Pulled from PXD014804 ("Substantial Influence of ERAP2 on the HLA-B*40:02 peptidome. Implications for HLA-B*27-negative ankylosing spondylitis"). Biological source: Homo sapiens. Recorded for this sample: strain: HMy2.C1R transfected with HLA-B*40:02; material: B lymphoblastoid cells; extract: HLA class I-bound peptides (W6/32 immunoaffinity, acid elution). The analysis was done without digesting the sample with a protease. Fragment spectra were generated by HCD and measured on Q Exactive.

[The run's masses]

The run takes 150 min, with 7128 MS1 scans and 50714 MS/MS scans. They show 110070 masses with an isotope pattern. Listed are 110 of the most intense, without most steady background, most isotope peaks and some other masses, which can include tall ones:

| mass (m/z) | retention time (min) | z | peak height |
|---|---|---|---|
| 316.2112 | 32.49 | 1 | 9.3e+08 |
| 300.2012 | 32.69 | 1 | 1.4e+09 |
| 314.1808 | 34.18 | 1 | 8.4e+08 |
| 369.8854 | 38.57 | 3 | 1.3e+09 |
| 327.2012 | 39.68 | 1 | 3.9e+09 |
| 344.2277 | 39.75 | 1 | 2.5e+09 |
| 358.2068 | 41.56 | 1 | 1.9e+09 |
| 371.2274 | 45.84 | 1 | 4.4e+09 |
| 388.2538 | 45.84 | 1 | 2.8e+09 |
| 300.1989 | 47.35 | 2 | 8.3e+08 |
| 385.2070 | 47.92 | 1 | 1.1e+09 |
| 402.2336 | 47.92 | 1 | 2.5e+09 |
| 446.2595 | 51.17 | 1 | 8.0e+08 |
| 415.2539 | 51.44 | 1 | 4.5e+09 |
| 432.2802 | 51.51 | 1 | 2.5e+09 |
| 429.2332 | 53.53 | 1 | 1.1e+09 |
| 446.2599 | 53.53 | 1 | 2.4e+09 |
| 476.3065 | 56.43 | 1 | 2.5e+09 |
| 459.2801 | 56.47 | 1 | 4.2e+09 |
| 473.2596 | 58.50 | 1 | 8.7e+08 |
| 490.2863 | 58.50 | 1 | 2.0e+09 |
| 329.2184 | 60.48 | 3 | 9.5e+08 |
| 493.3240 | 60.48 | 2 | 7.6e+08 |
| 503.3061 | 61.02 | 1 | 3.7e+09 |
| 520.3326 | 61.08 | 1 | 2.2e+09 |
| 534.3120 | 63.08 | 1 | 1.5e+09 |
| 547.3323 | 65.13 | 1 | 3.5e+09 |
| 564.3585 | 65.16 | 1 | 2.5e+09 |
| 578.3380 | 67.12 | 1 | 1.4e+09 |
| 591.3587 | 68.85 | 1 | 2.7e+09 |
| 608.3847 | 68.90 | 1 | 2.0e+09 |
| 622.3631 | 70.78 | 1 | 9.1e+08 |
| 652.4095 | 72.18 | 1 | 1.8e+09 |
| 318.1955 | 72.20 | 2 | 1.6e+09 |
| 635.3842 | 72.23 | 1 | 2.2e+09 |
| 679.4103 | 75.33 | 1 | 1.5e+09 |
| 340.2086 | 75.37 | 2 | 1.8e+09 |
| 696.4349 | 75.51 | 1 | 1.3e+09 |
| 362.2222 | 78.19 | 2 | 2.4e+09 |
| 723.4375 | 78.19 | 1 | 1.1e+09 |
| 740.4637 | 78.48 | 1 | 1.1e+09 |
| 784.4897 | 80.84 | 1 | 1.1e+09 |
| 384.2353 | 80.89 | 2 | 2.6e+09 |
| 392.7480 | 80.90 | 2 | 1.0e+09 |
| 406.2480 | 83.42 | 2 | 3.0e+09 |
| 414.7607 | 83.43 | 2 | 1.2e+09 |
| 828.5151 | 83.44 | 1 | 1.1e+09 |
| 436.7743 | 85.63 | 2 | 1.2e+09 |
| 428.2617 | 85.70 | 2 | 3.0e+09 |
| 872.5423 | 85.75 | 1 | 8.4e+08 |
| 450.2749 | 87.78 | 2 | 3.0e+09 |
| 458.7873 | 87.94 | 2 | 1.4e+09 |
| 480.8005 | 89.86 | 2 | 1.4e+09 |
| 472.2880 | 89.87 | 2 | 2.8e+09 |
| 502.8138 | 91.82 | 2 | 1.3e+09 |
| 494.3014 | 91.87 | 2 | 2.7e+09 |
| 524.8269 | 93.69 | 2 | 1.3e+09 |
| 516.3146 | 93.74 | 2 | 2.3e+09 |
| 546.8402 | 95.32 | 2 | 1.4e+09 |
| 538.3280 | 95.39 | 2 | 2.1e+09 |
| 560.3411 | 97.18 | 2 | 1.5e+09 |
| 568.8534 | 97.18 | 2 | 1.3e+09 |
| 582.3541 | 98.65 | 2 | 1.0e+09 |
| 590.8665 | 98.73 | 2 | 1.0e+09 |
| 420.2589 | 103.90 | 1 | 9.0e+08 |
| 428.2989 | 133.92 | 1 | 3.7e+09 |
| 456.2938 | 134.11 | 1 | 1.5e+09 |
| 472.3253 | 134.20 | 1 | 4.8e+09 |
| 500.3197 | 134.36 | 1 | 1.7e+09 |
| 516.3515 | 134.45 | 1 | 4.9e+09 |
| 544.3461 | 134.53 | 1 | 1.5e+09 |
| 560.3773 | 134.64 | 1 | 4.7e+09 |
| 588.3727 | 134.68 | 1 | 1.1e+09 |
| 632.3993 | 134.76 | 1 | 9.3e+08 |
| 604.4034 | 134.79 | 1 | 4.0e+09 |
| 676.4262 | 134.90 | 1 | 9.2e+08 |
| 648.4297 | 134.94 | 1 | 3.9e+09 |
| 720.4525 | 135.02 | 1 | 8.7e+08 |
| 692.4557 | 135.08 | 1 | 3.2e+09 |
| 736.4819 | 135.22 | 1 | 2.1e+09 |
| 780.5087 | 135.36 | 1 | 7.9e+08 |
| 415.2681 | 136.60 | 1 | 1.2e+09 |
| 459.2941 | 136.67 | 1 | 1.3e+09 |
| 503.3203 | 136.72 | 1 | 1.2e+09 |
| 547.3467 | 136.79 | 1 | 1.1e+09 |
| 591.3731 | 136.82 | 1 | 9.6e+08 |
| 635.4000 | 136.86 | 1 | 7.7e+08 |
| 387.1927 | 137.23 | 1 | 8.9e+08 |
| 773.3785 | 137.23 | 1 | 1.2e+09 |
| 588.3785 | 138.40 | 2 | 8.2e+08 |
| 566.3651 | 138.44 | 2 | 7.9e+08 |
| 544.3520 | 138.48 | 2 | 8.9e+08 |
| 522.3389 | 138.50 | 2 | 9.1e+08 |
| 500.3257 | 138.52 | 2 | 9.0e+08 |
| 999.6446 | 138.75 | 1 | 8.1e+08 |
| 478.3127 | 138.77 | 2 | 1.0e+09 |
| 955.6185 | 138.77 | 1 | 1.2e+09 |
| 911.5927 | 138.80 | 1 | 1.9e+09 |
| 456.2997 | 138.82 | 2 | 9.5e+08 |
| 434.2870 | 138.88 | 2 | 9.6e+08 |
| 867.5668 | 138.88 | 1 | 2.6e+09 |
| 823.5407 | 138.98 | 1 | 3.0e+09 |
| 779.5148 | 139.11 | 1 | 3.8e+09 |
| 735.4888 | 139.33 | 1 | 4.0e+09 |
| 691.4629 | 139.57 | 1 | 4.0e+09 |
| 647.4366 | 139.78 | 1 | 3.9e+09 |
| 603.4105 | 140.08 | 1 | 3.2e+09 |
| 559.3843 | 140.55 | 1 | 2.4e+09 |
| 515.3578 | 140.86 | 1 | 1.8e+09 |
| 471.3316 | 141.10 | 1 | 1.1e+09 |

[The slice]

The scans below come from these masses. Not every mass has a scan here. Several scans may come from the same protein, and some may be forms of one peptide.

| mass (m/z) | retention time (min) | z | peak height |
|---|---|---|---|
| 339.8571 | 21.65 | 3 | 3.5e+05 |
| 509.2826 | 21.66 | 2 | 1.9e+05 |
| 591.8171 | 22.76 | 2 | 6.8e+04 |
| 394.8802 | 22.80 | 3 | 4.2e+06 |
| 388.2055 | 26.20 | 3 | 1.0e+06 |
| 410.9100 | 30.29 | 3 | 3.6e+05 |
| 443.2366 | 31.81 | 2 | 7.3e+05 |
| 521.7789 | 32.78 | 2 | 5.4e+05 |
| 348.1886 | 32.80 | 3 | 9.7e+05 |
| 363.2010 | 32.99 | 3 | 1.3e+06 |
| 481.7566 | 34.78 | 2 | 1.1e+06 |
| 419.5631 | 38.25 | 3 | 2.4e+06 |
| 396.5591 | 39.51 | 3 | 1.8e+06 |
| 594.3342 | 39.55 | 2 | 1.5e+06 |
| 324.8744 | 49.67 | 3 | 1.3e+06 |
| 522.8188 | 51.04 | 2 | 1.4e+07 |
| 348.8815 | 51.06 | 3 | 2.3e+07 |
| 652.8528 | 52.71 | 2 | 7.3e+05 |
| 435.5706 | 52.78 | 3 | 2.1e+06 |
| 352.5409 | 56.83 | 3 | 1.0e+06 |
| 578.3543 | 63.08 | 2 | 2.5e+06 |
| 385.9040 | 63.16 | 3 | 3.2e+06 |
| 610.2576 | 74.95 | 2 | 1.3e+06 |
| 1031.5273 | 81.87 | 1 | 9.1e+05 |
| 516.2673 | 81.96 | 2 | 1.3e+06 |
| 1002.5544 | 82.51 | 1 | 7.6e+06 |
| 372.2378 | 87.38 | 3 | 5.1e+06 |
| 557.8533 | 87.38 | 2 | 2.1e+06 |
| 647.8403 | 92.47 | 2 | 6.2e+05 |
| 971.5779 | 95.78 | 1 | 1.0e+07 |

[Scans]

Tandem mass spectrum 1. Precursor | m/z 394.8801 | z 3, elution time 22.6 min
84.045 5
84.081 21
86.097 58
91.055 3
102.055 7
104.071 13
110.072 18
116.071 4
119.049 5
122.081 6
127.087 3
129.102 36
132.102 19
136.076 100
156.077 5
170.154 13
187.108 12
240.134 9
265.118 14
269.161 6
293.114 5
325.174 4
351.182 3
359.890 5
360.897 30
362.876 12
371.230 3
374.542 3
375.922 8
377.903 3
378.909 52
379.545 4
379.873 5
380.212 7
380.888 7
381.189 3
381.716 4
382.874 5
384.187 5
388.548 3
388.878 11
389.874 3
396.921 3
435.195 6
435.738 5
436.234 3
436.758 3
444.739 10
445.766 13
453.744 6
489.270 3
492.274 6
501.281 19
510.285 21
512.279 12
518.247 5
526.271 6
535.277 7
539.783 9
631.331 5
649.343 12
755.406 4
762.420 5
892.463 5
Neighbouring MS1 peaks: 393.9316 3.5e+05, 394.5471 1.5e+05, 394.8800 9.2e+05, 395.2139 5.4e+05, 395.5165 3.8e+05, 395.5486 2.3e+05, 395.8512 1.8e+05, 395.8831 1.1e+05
Best candidate: YEKIHKDHL
Probability: 99%
Protein: Iron-responsive element-binding protein 2 (IREB2, P48200)
Ions assigned: 84.05 imm. E-H2O; 84.08 imm. K-NH3; 86.10 imm. L/I; 102.06 imm. E; 110.07 imm. H; 132.10 y1; 136.08 imm. Y; 265.12 a2; 269.16 y2; 293.11 b2; 325.17 y5^2; 371.23 internal-EKI; 381.19 internal-HKD; 381.72 y6^2; 384.19 y3; 388.88 p-H2O^3; 436.76 y7-H2O^2; 445.77 y7^2; 501.28 y8-H2O^2; 510.29 y8^2; 512.28 y4; 518.25 internal-HKDH; 526.27 b8^2; 631.33 y5-H2O; 649.34 y5; 762.42 y6

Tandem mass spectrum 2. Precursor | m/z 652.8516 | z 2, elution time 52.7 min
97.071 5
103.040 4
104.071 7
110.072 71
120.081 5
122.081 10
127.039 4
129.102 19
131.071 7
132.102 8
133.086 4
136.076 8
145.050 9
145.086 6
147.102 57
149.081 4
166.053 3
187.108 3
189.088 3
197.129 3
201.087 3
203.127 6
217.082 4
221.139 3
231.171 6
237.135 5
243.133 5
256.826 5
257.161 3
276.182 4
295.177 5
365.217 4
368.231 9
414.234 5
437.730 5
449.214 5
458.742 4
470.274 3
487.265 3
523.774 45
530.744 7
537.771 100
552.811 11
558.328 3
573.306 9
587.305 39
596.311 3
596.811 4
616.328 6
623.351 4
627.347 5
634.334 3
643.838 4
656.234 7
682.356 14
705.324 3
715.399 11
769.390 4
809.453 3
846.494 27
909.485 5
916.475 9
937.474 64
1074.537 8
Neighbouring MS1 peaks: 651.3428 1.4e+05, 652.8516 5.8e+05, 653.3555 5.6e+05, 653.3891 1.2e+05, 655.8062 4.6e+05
Best candidate: AELRPDSPAHVL
Probability: 99%
Protein: Dual specificity protein phosphatase 2 (DUSP2, Q05923)
Ions assigned: 110.07 imm. H; 132.10 y1; 201.09 b2; 231.17 y2; 237.14 internal-HV; 243.13 internal-EL; 368.23 y3; 470.27 b4; 487.27 y9-H2O^2; 537.77 b10^2; 552.81 y10^2; 587.31 b11^2; 623.35 y6; 682.36 b6; 769.39 b7; 909.49 a9; 937.47 b9; 1074.54 b10

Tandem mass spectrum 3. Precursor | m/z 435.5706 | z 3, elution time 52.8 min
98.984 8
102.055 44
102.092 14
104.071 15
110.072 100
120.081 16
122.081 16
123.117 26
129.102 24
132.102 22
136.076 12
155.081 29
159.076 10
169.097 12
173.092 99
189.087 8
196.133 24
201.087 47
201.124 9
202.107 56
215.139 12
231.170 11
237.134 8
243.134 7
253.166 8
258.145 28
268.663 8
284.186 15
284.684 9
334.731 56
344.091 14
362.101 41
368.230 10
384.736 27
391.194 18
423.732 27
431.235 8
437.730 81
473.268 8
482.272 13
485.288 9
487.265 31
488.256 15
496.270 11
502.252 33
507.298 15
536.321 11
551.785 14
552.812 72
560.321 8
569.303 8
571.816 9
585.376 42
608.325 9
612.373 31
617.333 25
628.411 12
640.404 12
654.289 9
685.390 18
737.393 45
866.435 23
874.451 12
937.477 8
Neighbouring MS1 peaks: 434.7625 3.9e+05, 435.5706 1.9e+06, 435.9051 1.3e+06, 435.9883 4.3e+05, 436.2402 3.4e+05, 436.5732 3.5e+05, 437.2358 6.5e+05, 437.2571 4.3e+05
Same neutral mass as scan 2, at another charge and at about the same time. Shared peaks include that scan's b2, b9, y1, y2, y3 and y10^2.
Best candidate: AELRPDSPAHVL
Probability: 99%
Protein: Dual specificity protein phosphatase 2 (DUSP2, Q05923)
Ions assigned: 102.06 imm. E; 110.07 imm. H; 132.10 y1; 173.09 a2; 201.09 b2; 231.17 y2; 268.66 y5^2; 368.23 y3; 482.27 internal-LRPD; 487.27 y9-H2O^2; 496.27 y9^2; 536.32 y5; 552.81 y10^2; 608.33 y11-H2O^2; 617.33 y11^2; 866.44 b8; 937.48 b9

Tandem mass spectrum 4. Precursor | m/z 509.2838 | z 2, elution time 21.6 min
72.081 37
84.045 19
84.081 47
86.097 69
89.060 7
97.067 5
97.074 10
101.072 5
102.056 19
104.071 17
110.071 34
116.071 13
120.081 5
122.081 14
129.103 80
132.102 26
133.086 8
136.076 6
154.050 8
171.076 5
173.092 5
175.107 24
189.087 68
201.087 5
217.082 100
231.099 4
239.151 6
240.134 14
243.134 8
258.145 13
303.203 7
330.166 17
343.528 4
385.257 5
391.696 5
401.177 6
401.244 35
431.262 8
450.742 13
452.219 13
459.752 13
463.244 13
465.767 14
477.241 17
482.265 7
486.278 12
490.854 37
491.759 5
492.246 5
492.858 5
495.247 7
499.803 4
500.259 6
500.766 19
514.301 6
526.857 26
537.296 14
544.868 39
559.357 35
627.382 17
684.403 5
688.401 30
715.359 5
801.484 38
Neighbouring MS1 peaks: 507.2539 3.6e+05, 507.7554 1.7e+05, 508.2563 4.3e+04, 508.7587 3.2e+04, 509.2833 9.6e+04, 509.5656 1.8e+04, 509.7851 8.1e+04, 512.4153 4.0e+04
Best candidate: SELEKQKGV
Probability: 99%
Protein: IQ motif and SEC7 domain-containing protein 1 (IQSEC1, Q6DN90)
Ions assigned: 72.08 imm. V; 84.05 imm. E-H2O; 84.08 imm. K-NH3; 86.10 imm. L/I; 101.07 imm. Q; 102.06 imm. E; 175.11 y2; 189.09 a2; 217.08 b2; 240.13 internal-EK-H2O; 243.13 internal-EL; 258.15 internal-EK; 303.20 y3; 330.17 b3; 385.26 internal-KQK; 401.24 y7^2; 431.26 y4; 450.74 b8^2; 465.77 y8^2; 500.77 p-NH3^2; 514.30 internal-EKQK; 559.36 y5; 688.40 y6; 715.36 b6; 801.48 y7

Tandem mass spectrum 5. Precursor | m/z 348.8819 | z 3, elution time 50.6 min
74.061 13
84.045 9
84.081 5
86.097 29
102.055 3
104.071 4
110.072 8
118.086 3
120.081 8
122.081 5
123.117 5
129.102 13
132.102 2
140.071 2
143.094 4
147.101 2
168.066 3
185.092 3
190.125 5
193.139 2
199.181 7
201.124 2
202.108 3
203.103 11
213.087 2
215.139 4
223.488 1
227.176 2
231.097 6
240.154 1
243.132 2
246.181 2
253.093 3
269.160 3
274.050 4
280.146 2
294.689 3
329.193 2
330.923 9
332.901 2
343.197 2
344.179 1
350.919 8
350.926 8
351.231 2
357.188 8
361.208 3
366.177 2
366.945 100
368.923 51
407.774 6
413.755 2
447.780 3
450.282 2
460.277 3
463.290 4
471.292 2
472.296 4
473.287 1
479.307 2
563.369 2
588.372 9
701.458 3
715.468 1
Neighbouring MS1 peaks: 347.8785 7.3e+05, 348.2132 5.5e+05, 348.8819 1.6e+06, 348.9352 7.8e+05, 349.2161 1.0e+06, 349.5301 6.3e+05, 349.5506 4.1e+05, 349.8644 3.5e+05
Best candidate: TELIKVDKV
Probability: 99%
Protein: Transcription initiation factor IIA subunit 2 (GTF2A2, P52657)
Ions assigned: 74.06 a1; 84.05 imm. E-H2O; 84.08 imm. K-NH3; 86.10 imm. L/I; 102.06 imm. E; 118.09 y1; 203.10 a2; 213.09 b2-H2O; 231.10 b2; 246.18 y2; 294.69 y5^2; 343.20 y3-H2O; 344.18 b3; 351.23 y6^2; 361.21 y3; 407.77 y7^2; 460.28 y4; 463.29 y8-H2O^2; 471.29 internal-KVDK; 472.30 y8^2; 588.37 y5; 701.46 y6

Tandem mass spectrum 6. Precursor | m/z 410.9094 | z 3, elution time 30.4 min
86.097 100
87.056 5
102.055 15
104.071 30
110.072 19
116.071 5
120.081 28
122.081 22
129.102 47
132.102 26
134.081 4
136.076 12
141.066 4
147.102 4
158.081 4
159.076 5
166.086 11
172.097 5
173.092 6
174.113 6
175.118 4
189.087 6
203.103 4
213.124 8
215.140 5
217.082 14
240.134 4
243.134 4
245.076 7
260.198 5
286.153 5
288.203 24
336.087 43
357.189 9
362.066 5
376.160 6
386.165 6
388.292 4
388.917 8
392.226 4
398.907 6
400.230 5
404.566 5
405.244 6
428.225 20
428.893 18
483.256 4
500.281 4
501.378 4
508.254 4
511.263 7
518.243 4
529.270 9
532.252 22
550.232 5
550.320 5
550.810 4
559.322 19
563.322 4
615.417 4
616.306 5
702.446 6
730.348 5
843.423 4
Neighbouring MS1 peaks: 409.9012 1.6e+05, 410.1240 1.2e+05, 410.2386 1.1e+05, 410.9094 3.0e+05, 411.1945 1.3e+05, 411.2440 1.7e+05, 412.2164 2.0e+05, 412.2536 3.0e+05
Best candidate: REAATSNLKKL
Probability: 99%
Protein: Serine/threonine-protein phosphatase 2A 65 kDa regulatory subunit A alpha isoform (PPP2R1A, P30153)
Ions assigned: 86.10 imm. L/I; 87.06 imm. N; 102.06 imm. E; 132.10 y1; 260.20 y2; 286.15 b2; 357.19 b3; 388.29 y3; 400.23 a4; 428.23 b4; 501.38 y4; 511.26 b5-H2O; 529.27 b5; 550.32 b10^2; 615.42 y5; 616.31 b6; 702.45 y6; 730.35 b7; 843.42 b8

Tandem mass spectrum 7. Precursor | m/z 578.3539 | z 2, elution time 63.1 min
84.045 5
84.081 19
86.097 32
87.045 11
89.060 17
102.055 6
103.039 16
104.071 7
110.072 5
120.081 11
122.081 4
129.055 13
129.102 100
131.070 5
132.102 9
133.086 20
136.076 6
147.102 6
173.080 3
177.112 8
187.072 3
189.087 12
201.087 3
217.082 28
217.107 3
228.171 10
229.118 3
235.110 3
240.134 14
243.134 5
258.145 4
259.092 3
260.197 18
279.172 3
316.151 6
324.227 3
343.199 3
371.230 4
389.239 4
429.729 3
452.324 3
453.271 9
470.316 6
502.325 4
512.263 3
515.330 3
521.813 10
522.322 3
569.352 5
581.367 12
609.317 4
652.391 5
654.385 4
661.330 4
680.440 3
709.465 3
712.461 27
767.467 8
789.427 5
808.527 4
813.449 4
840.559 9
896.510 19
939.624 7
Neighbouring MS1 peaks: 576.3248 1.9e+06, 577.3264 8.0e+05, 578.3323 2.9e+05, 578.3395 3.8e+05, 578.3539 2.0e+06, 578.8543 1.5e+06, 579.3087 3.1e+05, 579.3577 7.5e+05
Best candidate: SEVKPILEKL
Probability: 99%
Protein: Serine/threonine-protein phosphatase 2A 65 kDa regulatory subunit A alpha isoform (PPP2R1A, P30153)
Ions assigned: 84.05 imm. E-H2O; 84.08 imm. K-NH3; 86.10 imm. L/I; 102.06 imm. E; 132.10 y1; 189.09 a2; 217.08 b2; 260.20 y2; 316.15 b3; 324.23 internal-PIL; 371.23 y3-H2O; 389.24 y3; 452.32 internal-KPIL; 453.27 internal-PILE; 470.32 y8^2; 502.33 y4; 569.35 p-H2O^2; 581.37 internal-PILEK; 654.39 b6; 712.46 y6; 767.47 b7; 840.56 y7; 896.51 b8; 939.62 y8

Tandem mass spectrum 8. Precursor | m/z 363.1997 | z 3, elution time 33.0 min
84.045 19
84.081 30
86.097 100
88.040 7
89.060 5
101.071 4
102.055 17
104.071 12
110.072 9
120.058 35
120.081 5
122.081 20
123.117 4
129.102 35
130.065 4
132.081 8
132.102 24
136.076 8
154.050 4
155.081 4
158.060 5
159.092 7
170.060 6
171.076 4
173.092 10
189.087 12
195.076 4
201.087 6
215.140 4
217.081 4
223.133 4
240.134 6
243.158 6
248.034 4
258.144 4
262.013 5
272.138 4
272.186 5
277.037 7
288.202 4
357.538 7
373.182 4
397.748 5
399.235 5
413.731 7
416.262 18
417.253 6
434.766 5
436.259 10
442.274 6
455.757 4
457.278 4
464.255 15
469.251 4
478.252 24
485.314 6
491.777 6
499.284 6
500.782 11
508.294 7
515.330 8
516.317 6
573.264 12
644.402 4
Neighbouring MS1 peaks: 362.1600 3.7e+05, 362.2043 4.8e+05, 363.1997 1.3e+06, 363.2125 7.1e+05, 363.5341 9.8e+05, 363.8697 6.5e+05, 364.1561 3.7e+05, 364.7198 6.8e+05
Best candidate: SERAEVQRL
Probability: 99%
Protein: Radial spoke head protein 3 homolog (RSPH3, Q86UC2)
Ions assigned: 84.05 imm. E-H2O; 86.10 imm. L/I; 101.07 imm. Q; 102.06 imm. E; 132.10 y1; 189.09 a2; 217.08 b2; 288.20 y2; 373.18 b3; 399.24 y3-NH3; 416.26 y3; 436.26 y7^2; 491.78 y8-H2O^2; 500.78 y8^2; 515.33 y4; 573.26 b5

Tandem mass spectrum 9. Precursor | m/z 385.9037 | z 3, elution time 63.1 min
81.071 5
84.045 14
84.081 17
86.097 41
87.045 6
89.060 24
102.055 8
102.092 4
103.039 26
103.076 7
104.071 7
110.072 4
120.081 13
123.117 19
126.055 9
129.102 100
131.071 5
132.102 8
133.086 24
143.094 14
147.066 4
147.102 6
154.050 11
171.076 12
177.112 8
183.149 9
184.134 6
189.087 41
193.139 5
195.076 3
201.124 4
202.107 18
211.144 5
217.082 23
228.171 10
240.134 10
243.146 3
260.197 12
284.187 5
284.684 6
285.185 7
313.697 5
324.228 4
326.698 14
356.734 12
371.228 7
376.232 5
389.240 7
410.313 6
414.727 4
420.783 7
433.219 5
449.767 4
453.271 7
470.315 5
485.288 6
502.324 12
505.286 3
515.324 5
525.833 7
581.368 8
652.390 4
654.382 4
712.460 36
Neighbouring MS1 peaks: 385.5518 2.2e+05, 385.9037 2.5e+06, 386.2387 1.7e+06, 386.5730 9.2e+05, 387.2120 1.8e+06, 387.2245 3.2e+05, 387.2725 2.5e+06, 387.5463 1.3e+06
Same neutral mass as scan 7, in a different charge state and at about the same time. The peaks in common include that scan's b2, b6, y1, y2, y3, y4, y6 and y8^2.
Best candidate: SEVKPILEKL
Probability: 99%
Protein: Serine/threonine-protein phosphatase 2A 65 kDa regulatory subunit A alpha isoform (PPP2R1A, P30153)
Ions assigned: 84.05 imm. E-H2O; 84.08 imm. K-NH3; 86.10 imm. L/I; 102.06 imm. E; 132.10 y1; 189.09 a2; 217.08 b2; 260.20 y2; 324.23 internal-PIL; 356.73 y6^2; 371.23 y3-H2O; 389.24 y3; 420.78 y7^2; 453.27 internal-PILE; 470.32 y8^2; 502.32 y4; 525.83 y9-H2O^2; 581.37 internal-PILEK; 654.38 b6; 712.46 y6

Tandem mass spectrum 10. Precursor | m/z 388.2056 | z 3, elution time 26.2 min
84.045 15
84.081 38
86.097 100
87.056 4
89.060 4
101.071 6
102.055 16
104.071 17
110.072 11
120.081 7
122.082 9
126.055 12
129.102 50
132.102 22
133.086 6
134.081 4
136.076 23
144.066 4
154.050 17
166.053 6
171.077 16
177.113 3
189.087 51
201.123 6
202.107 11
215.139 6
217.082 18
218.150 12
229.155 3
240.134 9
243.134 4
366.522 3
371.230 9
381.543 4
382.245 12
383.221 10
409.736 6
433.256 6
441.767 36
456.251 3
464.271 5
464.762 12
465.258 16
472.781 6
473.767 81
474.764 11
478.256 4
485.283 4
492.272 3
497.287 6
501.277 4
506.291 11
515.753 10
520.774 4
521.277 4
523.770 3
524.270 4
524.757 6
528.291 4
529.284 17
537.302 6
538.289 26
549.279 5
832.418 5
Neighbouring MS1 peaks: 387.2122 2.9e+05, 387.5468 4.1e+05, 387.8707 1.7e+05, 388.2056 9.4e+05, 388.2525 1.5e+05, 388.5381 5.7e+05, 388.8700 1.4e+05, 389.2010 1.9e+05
Best candidate: SEQRINRIM[+15.9949]
Probability: 99%
Protein: Guided entry of tail-anchored proteins factor CAMLG (CAMLG, P49069)
Ions assigned: 84.05 imm. E-H2O; 86.10 imm. L/I; 87.06 imm. N; 101.07 imm. Q; 102.06 imm. E; 166.05 y1; 189.09 a2; 215.14 y2-CH4SO; 217.08 b2; 409.74 y6^2; 441.77 y7-CH4SO^2; 465.26 y7-NH3^2; 473.77 y7^2; 485.28 y4-CH4SO; 506.29 y8-CH4SO^2; 529.28 y8-H2O^2; 538.29 y8^2; 549.28 y4

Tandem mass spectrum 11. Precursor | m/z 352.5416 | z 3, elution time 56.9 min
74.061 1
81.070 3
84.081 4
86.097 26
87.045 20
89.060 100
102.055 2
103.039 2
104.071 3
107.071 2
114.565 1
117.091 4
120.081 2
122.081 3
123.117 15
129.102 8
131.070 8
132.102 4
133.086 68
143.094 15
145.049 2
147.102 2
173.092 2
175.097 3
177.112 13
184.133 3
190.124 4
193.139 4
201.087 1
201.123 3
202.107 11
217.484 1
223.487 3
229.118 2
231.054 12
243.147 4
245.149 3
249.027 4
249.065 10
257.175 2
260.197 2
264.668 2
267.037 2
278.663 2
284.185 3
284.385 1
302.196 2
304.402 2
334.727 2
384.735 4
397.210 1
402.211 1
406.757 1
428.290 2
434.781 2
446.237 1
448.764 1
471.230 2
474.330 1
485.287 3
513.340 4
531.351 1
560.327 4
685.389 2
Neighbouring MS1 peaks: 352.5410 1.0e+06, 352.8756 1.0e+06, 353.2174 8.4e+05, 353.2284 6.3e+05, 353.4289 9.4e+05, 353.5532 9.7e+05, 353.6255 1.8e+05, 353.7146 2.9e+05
Best candidate: unidentified

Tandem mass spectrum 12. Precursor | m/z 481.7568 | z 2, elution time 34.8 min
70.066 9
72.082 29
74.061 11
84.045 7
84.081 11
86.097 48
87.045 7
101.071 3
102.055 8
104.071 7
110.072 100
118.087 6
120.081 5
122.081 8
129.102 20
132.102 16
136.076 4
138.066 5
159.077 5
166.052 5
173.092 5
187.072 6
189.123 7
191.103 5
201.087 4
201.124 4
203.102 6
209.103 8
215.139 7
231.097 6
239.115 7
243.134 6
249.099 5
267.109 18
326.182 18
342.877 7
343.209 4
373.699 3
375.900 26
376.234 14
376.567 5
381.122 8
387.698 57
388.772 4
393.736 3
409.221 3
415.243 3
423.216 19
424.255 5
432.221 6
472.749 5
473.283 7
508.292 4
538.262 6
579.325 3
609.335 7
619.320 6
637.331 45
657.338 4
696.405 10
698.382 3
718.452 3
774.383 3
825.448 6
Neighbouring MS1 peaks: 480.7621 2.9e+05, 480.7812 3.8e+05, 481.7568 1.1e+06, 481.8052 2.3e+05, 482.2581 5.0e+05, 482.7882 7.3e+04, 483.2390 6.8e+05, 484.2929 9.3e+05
Best candidate: HEGTLVHAV
Probability: 99%
Protein: Stalled ribosome sensor GCN1 (GCN1, Q92616)
Ions assigned: 72.08 imm. V; 74.06 imm. T; 84.05 imm. E-H2O; 86.10 imm. L/I; 102.06 imm. E; 110.07 imm. H; 118.09 y1; 159.08 internal-GT; 187.07 internal-EG; 189.12 y2; 209.10 internal-HA; 215.14 internal-TL; 239.12 a2; 249.10 b2-H2O; 267.11 b2; 326.18 y3; 387.70 b7^2; 423.22 b8^2; 472.75 p-H2O^2; 538.26 b5; 609.34 a6; 619.32 b6-H2O; 637.33 b6; 696.41 y7; 774.38 b7; 825.45 y8

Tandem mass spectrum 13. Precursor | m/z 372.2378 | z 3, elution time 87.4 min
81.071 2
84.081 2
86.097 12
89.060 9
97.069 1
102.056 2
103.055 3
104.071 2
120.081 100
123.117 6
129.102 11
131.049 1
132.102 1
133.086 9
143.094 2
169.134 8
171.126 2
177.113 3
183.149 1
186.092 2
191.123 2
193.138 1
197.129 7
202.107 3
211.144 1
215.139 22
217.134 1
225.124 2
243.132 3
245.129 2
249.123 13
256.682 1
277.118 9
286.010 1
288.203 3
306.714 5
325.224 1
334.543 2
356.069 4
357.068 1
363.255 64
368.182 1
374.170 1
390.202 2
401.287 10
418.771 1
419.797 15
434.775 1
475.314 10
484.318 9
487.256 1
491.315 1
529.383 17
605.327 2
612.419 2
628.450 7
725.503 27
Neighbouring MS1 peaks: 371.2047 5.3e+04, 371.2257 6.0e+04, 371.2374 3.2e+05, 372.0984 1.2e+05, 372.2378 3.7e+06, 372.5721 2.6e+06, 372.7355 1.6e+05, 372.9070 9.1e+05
Best candidate: FEIPVKIRL
Probability: 99%
Protein: Fatty acid CoA ligase Acsl3 (ACSL3, O95573)
Ions assigned: 84.08 imm. K-NH3; 86.10 imm. L/I; 102.06 imm. E; 120.08 imm. F; 132.10 y1; 169.13 internal-PV-CO; 183.15 internal-IP-CO; 197.13 internal-PV; 211.14 internal-IP; 215.14 internal-EI-CO; 225.12 internal-EI-H2O; 243.13 internal-EI; 249.12 a2; 256.68 y4-NH3^2; 277.12 b2; 288.20 y2; 325.22 internal-PVK; 363.26 y6^2; 390.20 b3; 401.29 y3; 419.80 y7^2; 475.31 y8-H2O^2; 484.32 y8^2; 487.26 b4; 529.38 y4; 628.45 y5; 725.50 y6

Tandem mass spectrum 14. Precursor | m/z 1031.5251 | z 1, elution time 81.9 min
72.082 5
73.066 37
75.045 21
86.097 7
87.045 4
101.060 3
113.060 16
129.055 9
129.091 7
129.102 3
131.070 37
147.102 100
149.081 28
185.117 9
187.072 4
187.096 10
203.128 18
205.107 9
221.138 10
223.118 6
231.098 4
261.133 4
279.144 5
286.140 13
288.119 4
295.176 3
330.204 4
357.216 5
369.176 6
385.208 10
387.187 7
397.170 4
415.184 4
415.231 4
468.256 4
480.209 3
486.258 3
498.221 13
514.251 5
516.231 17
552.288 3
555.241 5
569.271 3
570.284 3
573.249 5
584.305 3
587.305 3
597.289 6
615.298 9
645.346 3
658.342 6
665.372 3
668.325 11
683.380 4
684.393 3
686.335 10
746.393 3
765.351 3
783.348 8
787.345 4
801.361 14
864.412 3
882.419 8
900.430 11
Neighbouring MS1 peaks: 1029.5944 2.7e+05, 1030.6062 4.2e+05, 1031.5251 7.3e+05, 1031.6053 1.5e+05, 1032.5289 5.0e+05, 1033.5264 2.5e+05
Best candidate: GEVTEGLDVL
Probability: 99%
Protein: Peptidyl-prolyl cis-trans isomerase E (PPIE, Q9UNP9)
Ions assigned: 72.08 imm. V; 86.10 imm. L/I; 187.07 b2; 286.14 b3; 288.12 internal-TEG; 385.21 internal-GLDV; 387.19 b4; 415.18 internal-EGLD; 498.22 b5-H2O; 516.23 b5; 555.24 b6-H2O; 573.25 b6; 645.35 y6; 658.34 a7; 668.33 b7-H2O; 686.34 b7; 746.39 y7; 783.35 b8-H2O; 801.36 b8; 882.42 b9-H2O; 900.43 b9

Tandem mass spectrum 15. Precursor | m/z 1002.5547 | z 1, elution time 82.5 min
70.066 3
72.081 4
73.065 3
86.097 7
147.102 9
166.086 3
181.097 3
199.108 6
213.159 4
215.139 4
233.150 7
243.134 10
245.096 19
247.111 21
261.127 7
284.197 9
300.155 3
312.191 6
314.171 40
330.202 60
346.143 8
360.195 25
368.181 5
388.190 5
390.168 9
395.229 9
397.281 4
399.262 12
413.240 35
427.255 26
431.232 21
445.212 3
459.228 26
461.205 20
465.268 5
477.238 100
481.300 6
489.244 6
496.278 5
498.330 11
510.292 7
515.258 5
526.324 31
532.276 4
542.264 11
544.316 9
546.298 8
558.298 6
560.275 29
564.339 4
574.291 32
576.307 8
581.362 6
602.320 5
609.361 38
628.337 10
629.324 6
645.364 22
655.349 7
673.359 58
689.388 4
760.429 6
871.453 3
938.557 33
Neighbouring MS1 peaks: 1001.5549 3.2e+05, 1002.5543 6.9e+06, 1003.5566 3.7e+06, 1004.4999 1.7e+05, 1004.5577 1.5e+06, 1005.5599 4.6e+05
Best candidate: LEALVM[+15.9949]PTL
Probability: 99%
Protein: Serine/threonine-protein phosphatase 2A 65 kDa regulatory subunit A alpha isoform (PPP2R1A, P30153)
Ions assigned: 70.07 imm. P; 72.08 imm. V; 86.10 imm. L/I; 181.10 internal-PT-H2O; 199.11 internal-PT; 213.16 internal-LV; 215.14 a2; 233.15 y2; 243.13 b2; 245.10 internal-M[+15.9949]P; 247.11 internal-VM[+15.9949]; 284.20 internal-ALV; 312.19 y3-H2O; 314.17 b3; 330.20 y3; 346.14 internal-M[+15.9949]PT; 360.20 internal-LVM[+15.9949]; 399.26 a4; 413.24 y4-CH4SO; 427.26 b4; 431.23 internal-ALVM[+15.9949]; 445.21 internal-VM[+15.9949]PT; 459.23 y4-H2O; 477.24 y4; 498.33 a5; 526.32 b5; 558.30 y5-H2O; 576.31 y5; 609.36 b6-CH4SO; 645.36 a6; 655.35 b6-H2O; 673.36 b6; 689.39 y6; 760.43 y7; 871.45 b8; 938.56 p-CH4SO

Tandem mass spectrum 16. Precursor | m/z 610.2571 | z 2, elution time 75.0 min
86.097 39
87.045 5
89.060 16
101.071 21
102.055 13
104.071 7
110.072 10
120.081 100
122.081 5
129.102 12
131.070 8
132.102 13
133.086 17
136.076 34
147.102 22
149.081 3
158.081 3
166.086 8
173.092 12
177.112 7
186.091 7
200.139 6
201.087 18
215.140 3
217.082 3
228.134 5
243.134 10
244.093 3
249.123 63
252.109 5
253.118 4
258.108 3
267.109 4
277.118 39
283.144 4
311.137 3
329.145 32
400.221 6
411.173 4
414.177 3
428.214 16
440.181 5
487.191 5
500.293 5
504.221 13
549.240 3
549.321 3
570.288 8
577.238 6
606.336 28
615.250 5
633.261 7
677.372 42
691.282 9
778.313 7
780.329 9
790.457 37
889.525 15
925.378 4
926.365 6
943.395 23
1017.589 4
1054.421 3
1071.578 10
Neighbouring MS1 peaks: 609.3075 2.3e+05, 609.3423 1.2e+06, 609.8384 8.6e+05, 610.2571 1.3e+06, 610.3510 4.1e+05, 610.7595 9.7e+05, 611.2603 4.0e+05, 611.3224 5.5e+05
Best candidate: FEYFEHNSF
Probability: 99%
Protein: Unconventional myosin-VI (MYO6, Q9UM54)
Ions assigned: 102.06 imm. E; 110.07 imm. H; 120.08 imm. F; 136.08 imm. Y; 166.09 y1; 249.12 a2; 253.12 y2; 277.12 b2; 414.18 internal-FEH; 440.18 b3; 487.19 y4-NH3; 504.22 y4; 577.24 internal-YFEH; 615.25 y5-H2O; 633.26 y5; 780.33 y6; 925.38 y7-H2O; 926.37 y7-NH3; 943.40 y7; 1054.42 b8
Another precursor seems to contribute: AEQVIAGFNRL/2 at m/z 609.34, with 132.10 y1; 201.09 b2; 329.15 b3; 428.21 b4; 606.34 y5; 677.37 y6; 790.46 y7; 889.53 y8; 1017.59 y9

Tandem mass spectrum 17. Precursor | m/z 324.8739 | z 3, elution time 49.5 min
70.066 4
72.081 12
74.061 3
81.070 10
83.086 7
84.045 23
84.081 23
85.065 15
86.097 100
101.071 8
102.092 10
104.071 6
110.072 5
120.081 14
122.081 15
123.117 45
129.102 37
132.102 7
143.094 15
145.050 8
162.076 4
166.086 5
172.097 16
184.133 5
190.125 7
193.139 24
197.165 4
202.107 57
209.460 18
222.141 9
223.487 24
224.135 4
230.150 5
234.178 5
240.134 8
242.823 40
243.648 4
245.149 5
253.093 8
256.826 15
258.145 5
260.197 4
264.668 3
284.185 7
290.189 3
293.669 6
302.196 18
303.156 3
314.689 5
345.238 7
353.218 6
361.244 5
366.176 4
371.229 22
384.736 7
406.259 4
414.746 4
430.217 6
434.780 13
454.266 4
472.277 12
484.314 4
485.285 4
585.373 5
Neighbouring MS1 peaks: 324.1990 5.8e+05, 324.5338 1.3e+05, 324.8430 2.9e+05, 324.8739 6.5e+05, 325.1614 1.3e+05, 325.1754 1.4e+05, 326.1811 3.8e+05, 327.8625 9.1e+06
Best candidate: KELLQTKL
Probability: 99%
Protein: Fatty acid CoA ligase Acsl3 (ACSL3, O95573)
Ions assigned: 74.06 imm. T; 84.05 imm. E-H2O; 84.08 imm. K-NH3; 86.10 imm. L/I; 101.07 imm. Q; 132.10 y1; 230.15 a2; 240.13 b2-H2O; 258.15 b2; 260.20 y2; 353.22 b3-H2O; 361.24 y3; 371.23 b3; 472.28 y4-NH3; 484.31 b4

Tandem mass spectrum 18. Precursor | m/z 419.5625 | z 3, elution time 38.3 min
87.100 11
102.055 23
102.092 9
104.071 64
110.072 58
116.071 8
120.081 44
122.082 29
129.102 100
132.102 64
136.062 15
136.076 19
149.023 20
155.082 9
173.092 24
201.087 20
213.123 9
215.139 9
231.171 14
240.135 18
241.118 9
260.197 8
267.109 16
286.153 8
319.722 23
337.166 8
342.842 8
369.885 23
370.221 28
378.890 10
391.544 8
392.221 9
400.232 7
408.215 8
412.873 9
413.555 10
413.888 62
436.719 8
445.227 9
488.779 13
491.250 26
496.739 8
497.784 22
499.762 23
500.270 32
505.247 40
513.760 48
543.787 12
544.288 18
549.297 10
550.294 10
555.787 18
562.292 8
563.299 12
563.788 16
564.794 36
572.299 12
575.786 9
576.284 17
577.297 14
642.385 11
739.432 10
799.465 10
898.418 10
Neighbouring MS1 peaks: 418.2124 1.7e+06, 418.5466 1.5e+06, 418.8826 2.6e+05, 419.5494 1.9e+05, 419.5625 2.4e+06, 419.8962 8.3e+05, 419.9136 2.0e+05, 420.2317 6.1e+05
Best candidate: KEAEFQRHVL
Probability: 99%
Protein: Treslin (TICRR, Q7Z2Z1)
Ions assigned: 102.06 imm. E; 110.07 imm. H; 120.08 imm. F; 132.10 y1; 231.17 y2; 240.14 b2-H2O; 241.12 b2-NH3; 400.23 y6^2; 413.56 p-H2O^3; 413.89 p-NH3^3; 436.72 b7-NH3^2; 445.23 b7^2; 500.27 y8^2; 505.25 b8-NH3^2; 513.76 b8^2; 555.79 y9-H2O^2; 563.30 b9^2; 564.79 y9^2; 799.47 y6

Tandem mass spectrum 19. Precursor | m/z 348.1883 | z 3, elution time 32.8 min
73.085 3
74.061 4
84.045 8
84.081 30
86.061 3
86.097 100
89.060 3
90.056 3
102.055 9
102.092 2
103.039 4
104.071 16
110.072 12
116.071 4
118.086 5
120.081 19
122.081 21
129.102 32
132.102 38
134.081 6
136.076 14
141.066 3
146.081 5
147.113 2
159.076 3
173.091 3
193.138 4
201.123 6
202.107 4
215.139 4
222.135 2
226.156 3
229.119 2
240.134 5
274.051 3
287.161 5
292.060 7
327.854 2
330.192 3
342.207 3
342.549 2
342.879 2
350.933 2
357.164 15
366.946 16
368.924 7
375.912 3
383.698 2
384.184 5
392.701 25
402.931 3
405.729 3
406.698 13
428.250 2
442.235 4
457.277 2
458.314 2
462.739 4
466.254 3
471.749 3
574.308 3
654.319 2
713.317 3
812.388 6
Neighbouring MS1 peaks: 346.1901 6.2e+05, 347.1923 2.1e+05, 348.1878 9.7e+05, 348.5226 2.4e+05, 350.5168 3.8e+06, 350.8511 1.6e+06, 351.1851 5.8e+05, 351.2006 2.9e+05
Best candidate: KESSHSGVVL
Probability: 90%
Protein: Eukaryotic translation initiation factor 4E transporter (EIF4ENIF1, Q9NRA8)
Ions assigned: 84.05 imm. E-H2O; 84.08 imm. K-NH3; 86.10 imm. L/I; 102.06 imm. E; 110.07 imm. H; 132.10 y1; 173.09 b3^2; 240.13 b2-H2O; 357.16 b7^2; 406.70 b8^2; 713.32 b7; 812.39 b8

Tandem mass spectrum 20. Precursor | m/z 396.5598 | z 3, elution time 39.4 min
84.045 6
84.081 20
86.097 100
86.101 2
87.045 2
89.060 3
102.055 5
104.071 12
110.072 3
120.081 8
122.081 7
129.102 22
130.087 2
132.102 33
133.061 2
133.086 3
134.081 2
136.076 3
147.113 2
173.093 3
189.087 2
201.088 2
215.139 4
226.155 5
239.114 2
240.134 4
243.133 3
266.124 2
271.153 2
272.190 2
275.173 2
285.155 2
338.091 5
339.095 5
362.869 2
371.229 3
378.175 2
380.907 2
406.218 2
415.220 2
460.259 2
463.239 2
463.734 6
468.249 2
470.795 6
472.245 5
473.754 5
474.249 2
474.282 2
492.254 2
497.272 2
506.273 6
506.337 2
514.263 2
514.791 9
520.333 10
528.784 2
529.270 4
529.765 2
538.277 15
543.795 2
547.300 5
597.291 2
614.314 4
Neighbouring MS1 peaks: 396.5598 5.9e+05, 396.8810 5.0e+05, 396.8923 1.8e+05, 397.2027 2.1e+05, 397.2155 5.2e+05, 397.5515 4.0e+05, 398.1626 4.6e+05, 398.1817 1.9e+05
Best candidate: KEINEKSNIL
Probability: 99%
Protein: Structural maintenance of chromosomes protein 4 (SMC4, Q9NTJ3)
Ions assigned: 84.05 imm. E-H2O; 84.08 imm. K-NH3; 86.10 imm. L/I; 102.06 imm. E; 132.10 y1; 215.14 internal-EI-CO; 240.13 b2-H2O; 243.13 internal-EI; 371.23 b3; 406.22 b7-H2O^2; 415.22 b7^2; 463.24 b8-H2O^2; 463.73 b8-NH3^2; 468.25 b4-NH3; 472.25 b8^2; 528.78 b9^2; 597.29 b5-NH3; 614.31 b5

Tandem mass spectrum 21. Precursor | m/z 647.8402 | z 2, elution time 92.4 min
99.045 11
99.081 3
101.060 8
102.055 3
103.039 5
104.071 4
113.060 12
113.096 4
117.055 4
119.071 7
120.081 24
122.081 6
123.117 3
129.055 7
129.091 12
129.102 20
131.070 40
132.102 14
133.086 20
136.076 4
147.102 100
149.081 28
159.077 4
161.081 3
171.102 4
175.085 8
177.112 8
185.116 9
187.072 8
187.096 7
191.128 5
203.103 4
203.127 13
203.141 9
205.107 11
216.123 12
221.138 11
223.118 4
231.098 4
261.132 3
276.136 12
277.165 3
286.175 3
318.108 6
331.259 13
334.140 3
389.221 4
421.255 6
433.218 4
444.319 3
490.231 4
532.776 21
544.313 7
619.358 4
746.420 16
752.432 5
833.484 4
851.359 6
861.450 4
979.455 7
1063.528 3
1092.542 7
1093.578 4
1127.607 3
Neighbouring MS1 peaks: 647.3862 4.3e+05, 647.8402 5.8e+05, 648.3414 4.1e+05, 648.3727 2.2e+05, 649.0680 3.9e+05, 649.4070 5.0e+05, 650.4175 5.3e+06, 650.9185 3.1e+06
Best candidate: GEFQELM[+15.9949]KLAL
Probability: 90%
Protein: Mediator of RNA polymerase II transcription subunit 4 (MED4, Q9NPJ6)
Ions assigned: 102.06 imm. E; 120.08 imm. F; 132.10 y1; 159.08 a2; 187.07 b2; 203.14 y2; 334.14 b3; 444.32 y4; 490.23 b8^2; 833.48 y7; 851.36 b7; 979.46 b8; 1092.54 b9

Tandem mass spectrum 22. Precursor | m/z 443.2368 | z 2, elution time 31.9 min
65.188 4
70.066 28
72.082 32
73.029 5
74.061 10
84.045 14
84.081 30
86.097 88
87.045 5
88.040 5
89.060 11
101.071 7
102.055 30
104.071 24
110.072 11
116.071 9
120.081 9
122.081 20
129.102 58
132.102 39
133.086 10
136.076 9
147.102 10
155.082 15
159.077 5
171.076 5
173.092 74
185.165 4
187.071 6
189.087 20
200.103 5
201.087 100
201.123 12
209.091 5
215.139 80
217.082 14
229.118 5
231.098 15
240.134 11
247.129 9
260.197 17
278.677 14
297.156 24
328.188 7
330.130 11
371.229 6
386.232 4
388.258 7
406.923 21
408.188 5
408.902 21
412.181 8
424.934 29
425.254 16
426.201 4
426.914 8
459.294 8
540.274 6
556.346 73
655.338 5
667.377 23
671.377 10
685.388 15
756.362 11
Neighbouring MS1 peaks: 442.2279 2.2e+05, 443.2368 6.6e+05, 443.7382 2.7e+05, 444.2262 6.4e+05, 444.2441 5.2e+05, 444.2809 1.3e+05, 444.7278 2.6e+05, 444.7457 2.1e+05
Best candidate: AEEPAQKL
Probability: 99%
Protein: Treslin (TICRR, Q7Z2Z1)
Ions assigned: 70.07 imm. P; 84.05 imm. E-H2O; 84.08 imm. K-NH3; 86.10 imm. L/I; 101.07 imm. Q; 102.06 imm. E; 132.10 y1; 173.09 a2; 200.10 internal-AQ; 201.09 b2; 260.20 y2; 278.68 y5^2; 297.16 internal-PAQ; 330.13 b3; 371.23 y3-NH3; 388.26 y3; 425.25 internal-PAQK; 426.20 internal-EPAQ; 459.29 y4; 556.35 y5; 667.38 y6-H2O; 685.39 y6

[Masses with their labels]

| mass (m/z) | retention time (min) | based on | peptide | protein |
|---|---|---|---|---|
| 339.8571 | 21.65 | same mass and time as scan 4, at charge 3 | SELEKQKGV | IQSEC1 |
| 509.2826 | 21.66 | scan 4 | SELEKQKGV | IQSEC1 |
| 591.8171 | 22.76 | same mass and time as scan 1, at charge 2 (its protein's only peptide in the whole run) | YEKIHKDHL | IREB2 (rests on one peptide) |
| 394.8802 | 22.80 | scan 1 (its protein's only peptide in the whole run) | YEKIHKDHL | IREB2 (rests on one peptide) |
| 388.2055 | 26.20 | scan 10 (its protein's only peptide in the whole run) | SEQRINRIM[+15.9949] | CAMLG (rests on one peptide) |
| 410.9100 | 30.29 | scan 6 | REAATSNLKKL | PPP2R1A |
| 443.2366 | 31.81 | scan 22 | AEEPAQKL | TICRR |
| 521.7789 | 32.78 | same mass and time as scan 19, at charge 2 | KESSHSGVVL | EIF4ENIF1 |
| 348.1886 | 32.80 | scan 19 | KESSHSGVVL | EIF4ENIF1 |
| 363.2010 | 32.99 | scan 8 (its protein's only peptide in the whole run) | SERAEVQRL | RSPH3 (rests on one peptide) |
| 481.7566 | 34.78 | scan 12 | HEGTLVHAV | GCN1 |
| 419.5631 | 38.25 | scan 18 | KEAEFQRHVL | TICRR |
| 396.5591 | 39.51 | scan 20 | KEINEKSNIL | SMC4 |
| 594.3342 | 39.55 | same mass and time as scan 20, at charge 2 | KEINEKSNIL | SMC4 |
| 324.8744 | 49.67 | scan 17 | KELLQTKL | ACSL3 |
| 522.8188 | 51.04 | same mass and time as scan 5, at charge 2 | TELIKVDKV | GTF2A2 |
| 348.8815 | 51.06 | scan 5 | TELIKVDKV | GTF2A2 |
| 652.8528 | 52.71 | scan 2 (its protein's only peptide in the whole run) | AELRPDSPAHVL | DUSP2 (rests on one peptide) |
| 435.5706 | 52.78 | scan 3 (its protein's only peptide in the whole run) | AELRPDSPAHVL | DUSP2 (rests on one peptide) |
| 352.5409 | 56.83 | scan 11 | unknown | - |
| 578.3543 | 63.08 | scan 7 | SEVKPILEKL | PPP2R1A |
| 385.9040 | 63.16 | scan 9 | SEVKPILEKL | PPP2R1A |
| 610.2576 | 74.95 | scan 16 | FEYFEHNSF | MYO6 |
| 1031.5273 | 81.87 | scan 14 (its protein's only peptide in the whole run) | GEVTEGLDVL | PPIE (rests on one peptide) |
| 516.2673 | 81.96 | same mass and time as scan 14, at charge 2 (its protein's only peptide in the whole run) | GEVTEGLDVL | PPIE (rests on one peptide) |
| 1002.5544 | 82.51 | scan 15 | LEALVM[+15.9949]PTL | PPP2R1A |
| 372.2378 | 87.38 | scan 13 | FEIPVKIRL | ACSL3 |
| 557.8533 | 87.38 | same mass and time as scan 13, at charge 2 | FEIPVKIRL | ACSL3 |
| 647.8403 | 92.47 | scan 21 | GEFQELM[+15.9949]KLAL | MED4 |
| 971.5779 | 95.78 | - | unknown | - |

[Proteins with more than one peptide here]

- Scans 6, 7, 9 and 15: 3 peptides of Serine/threonine-protein phosphatase 2A 65 kDa regulatory subunit A alpha isoform (PPP2R1A, P30153). These scans cover residues 240-248, 459-469 and 558-567 of its 589 residues.
- Scans 13 and 17: 2 peptides of Fatty acid CoA ligase Acsl3 (ACSL3, O95573). These scans cover residues 214-221 and 674-682 of its 720 residues.
- Scans 18 and 22: 2 peptides of Treslin (TICRR, Q7Z2Z1). These scans cover residues 425-434 and 1277-1284 of its 1910 residues.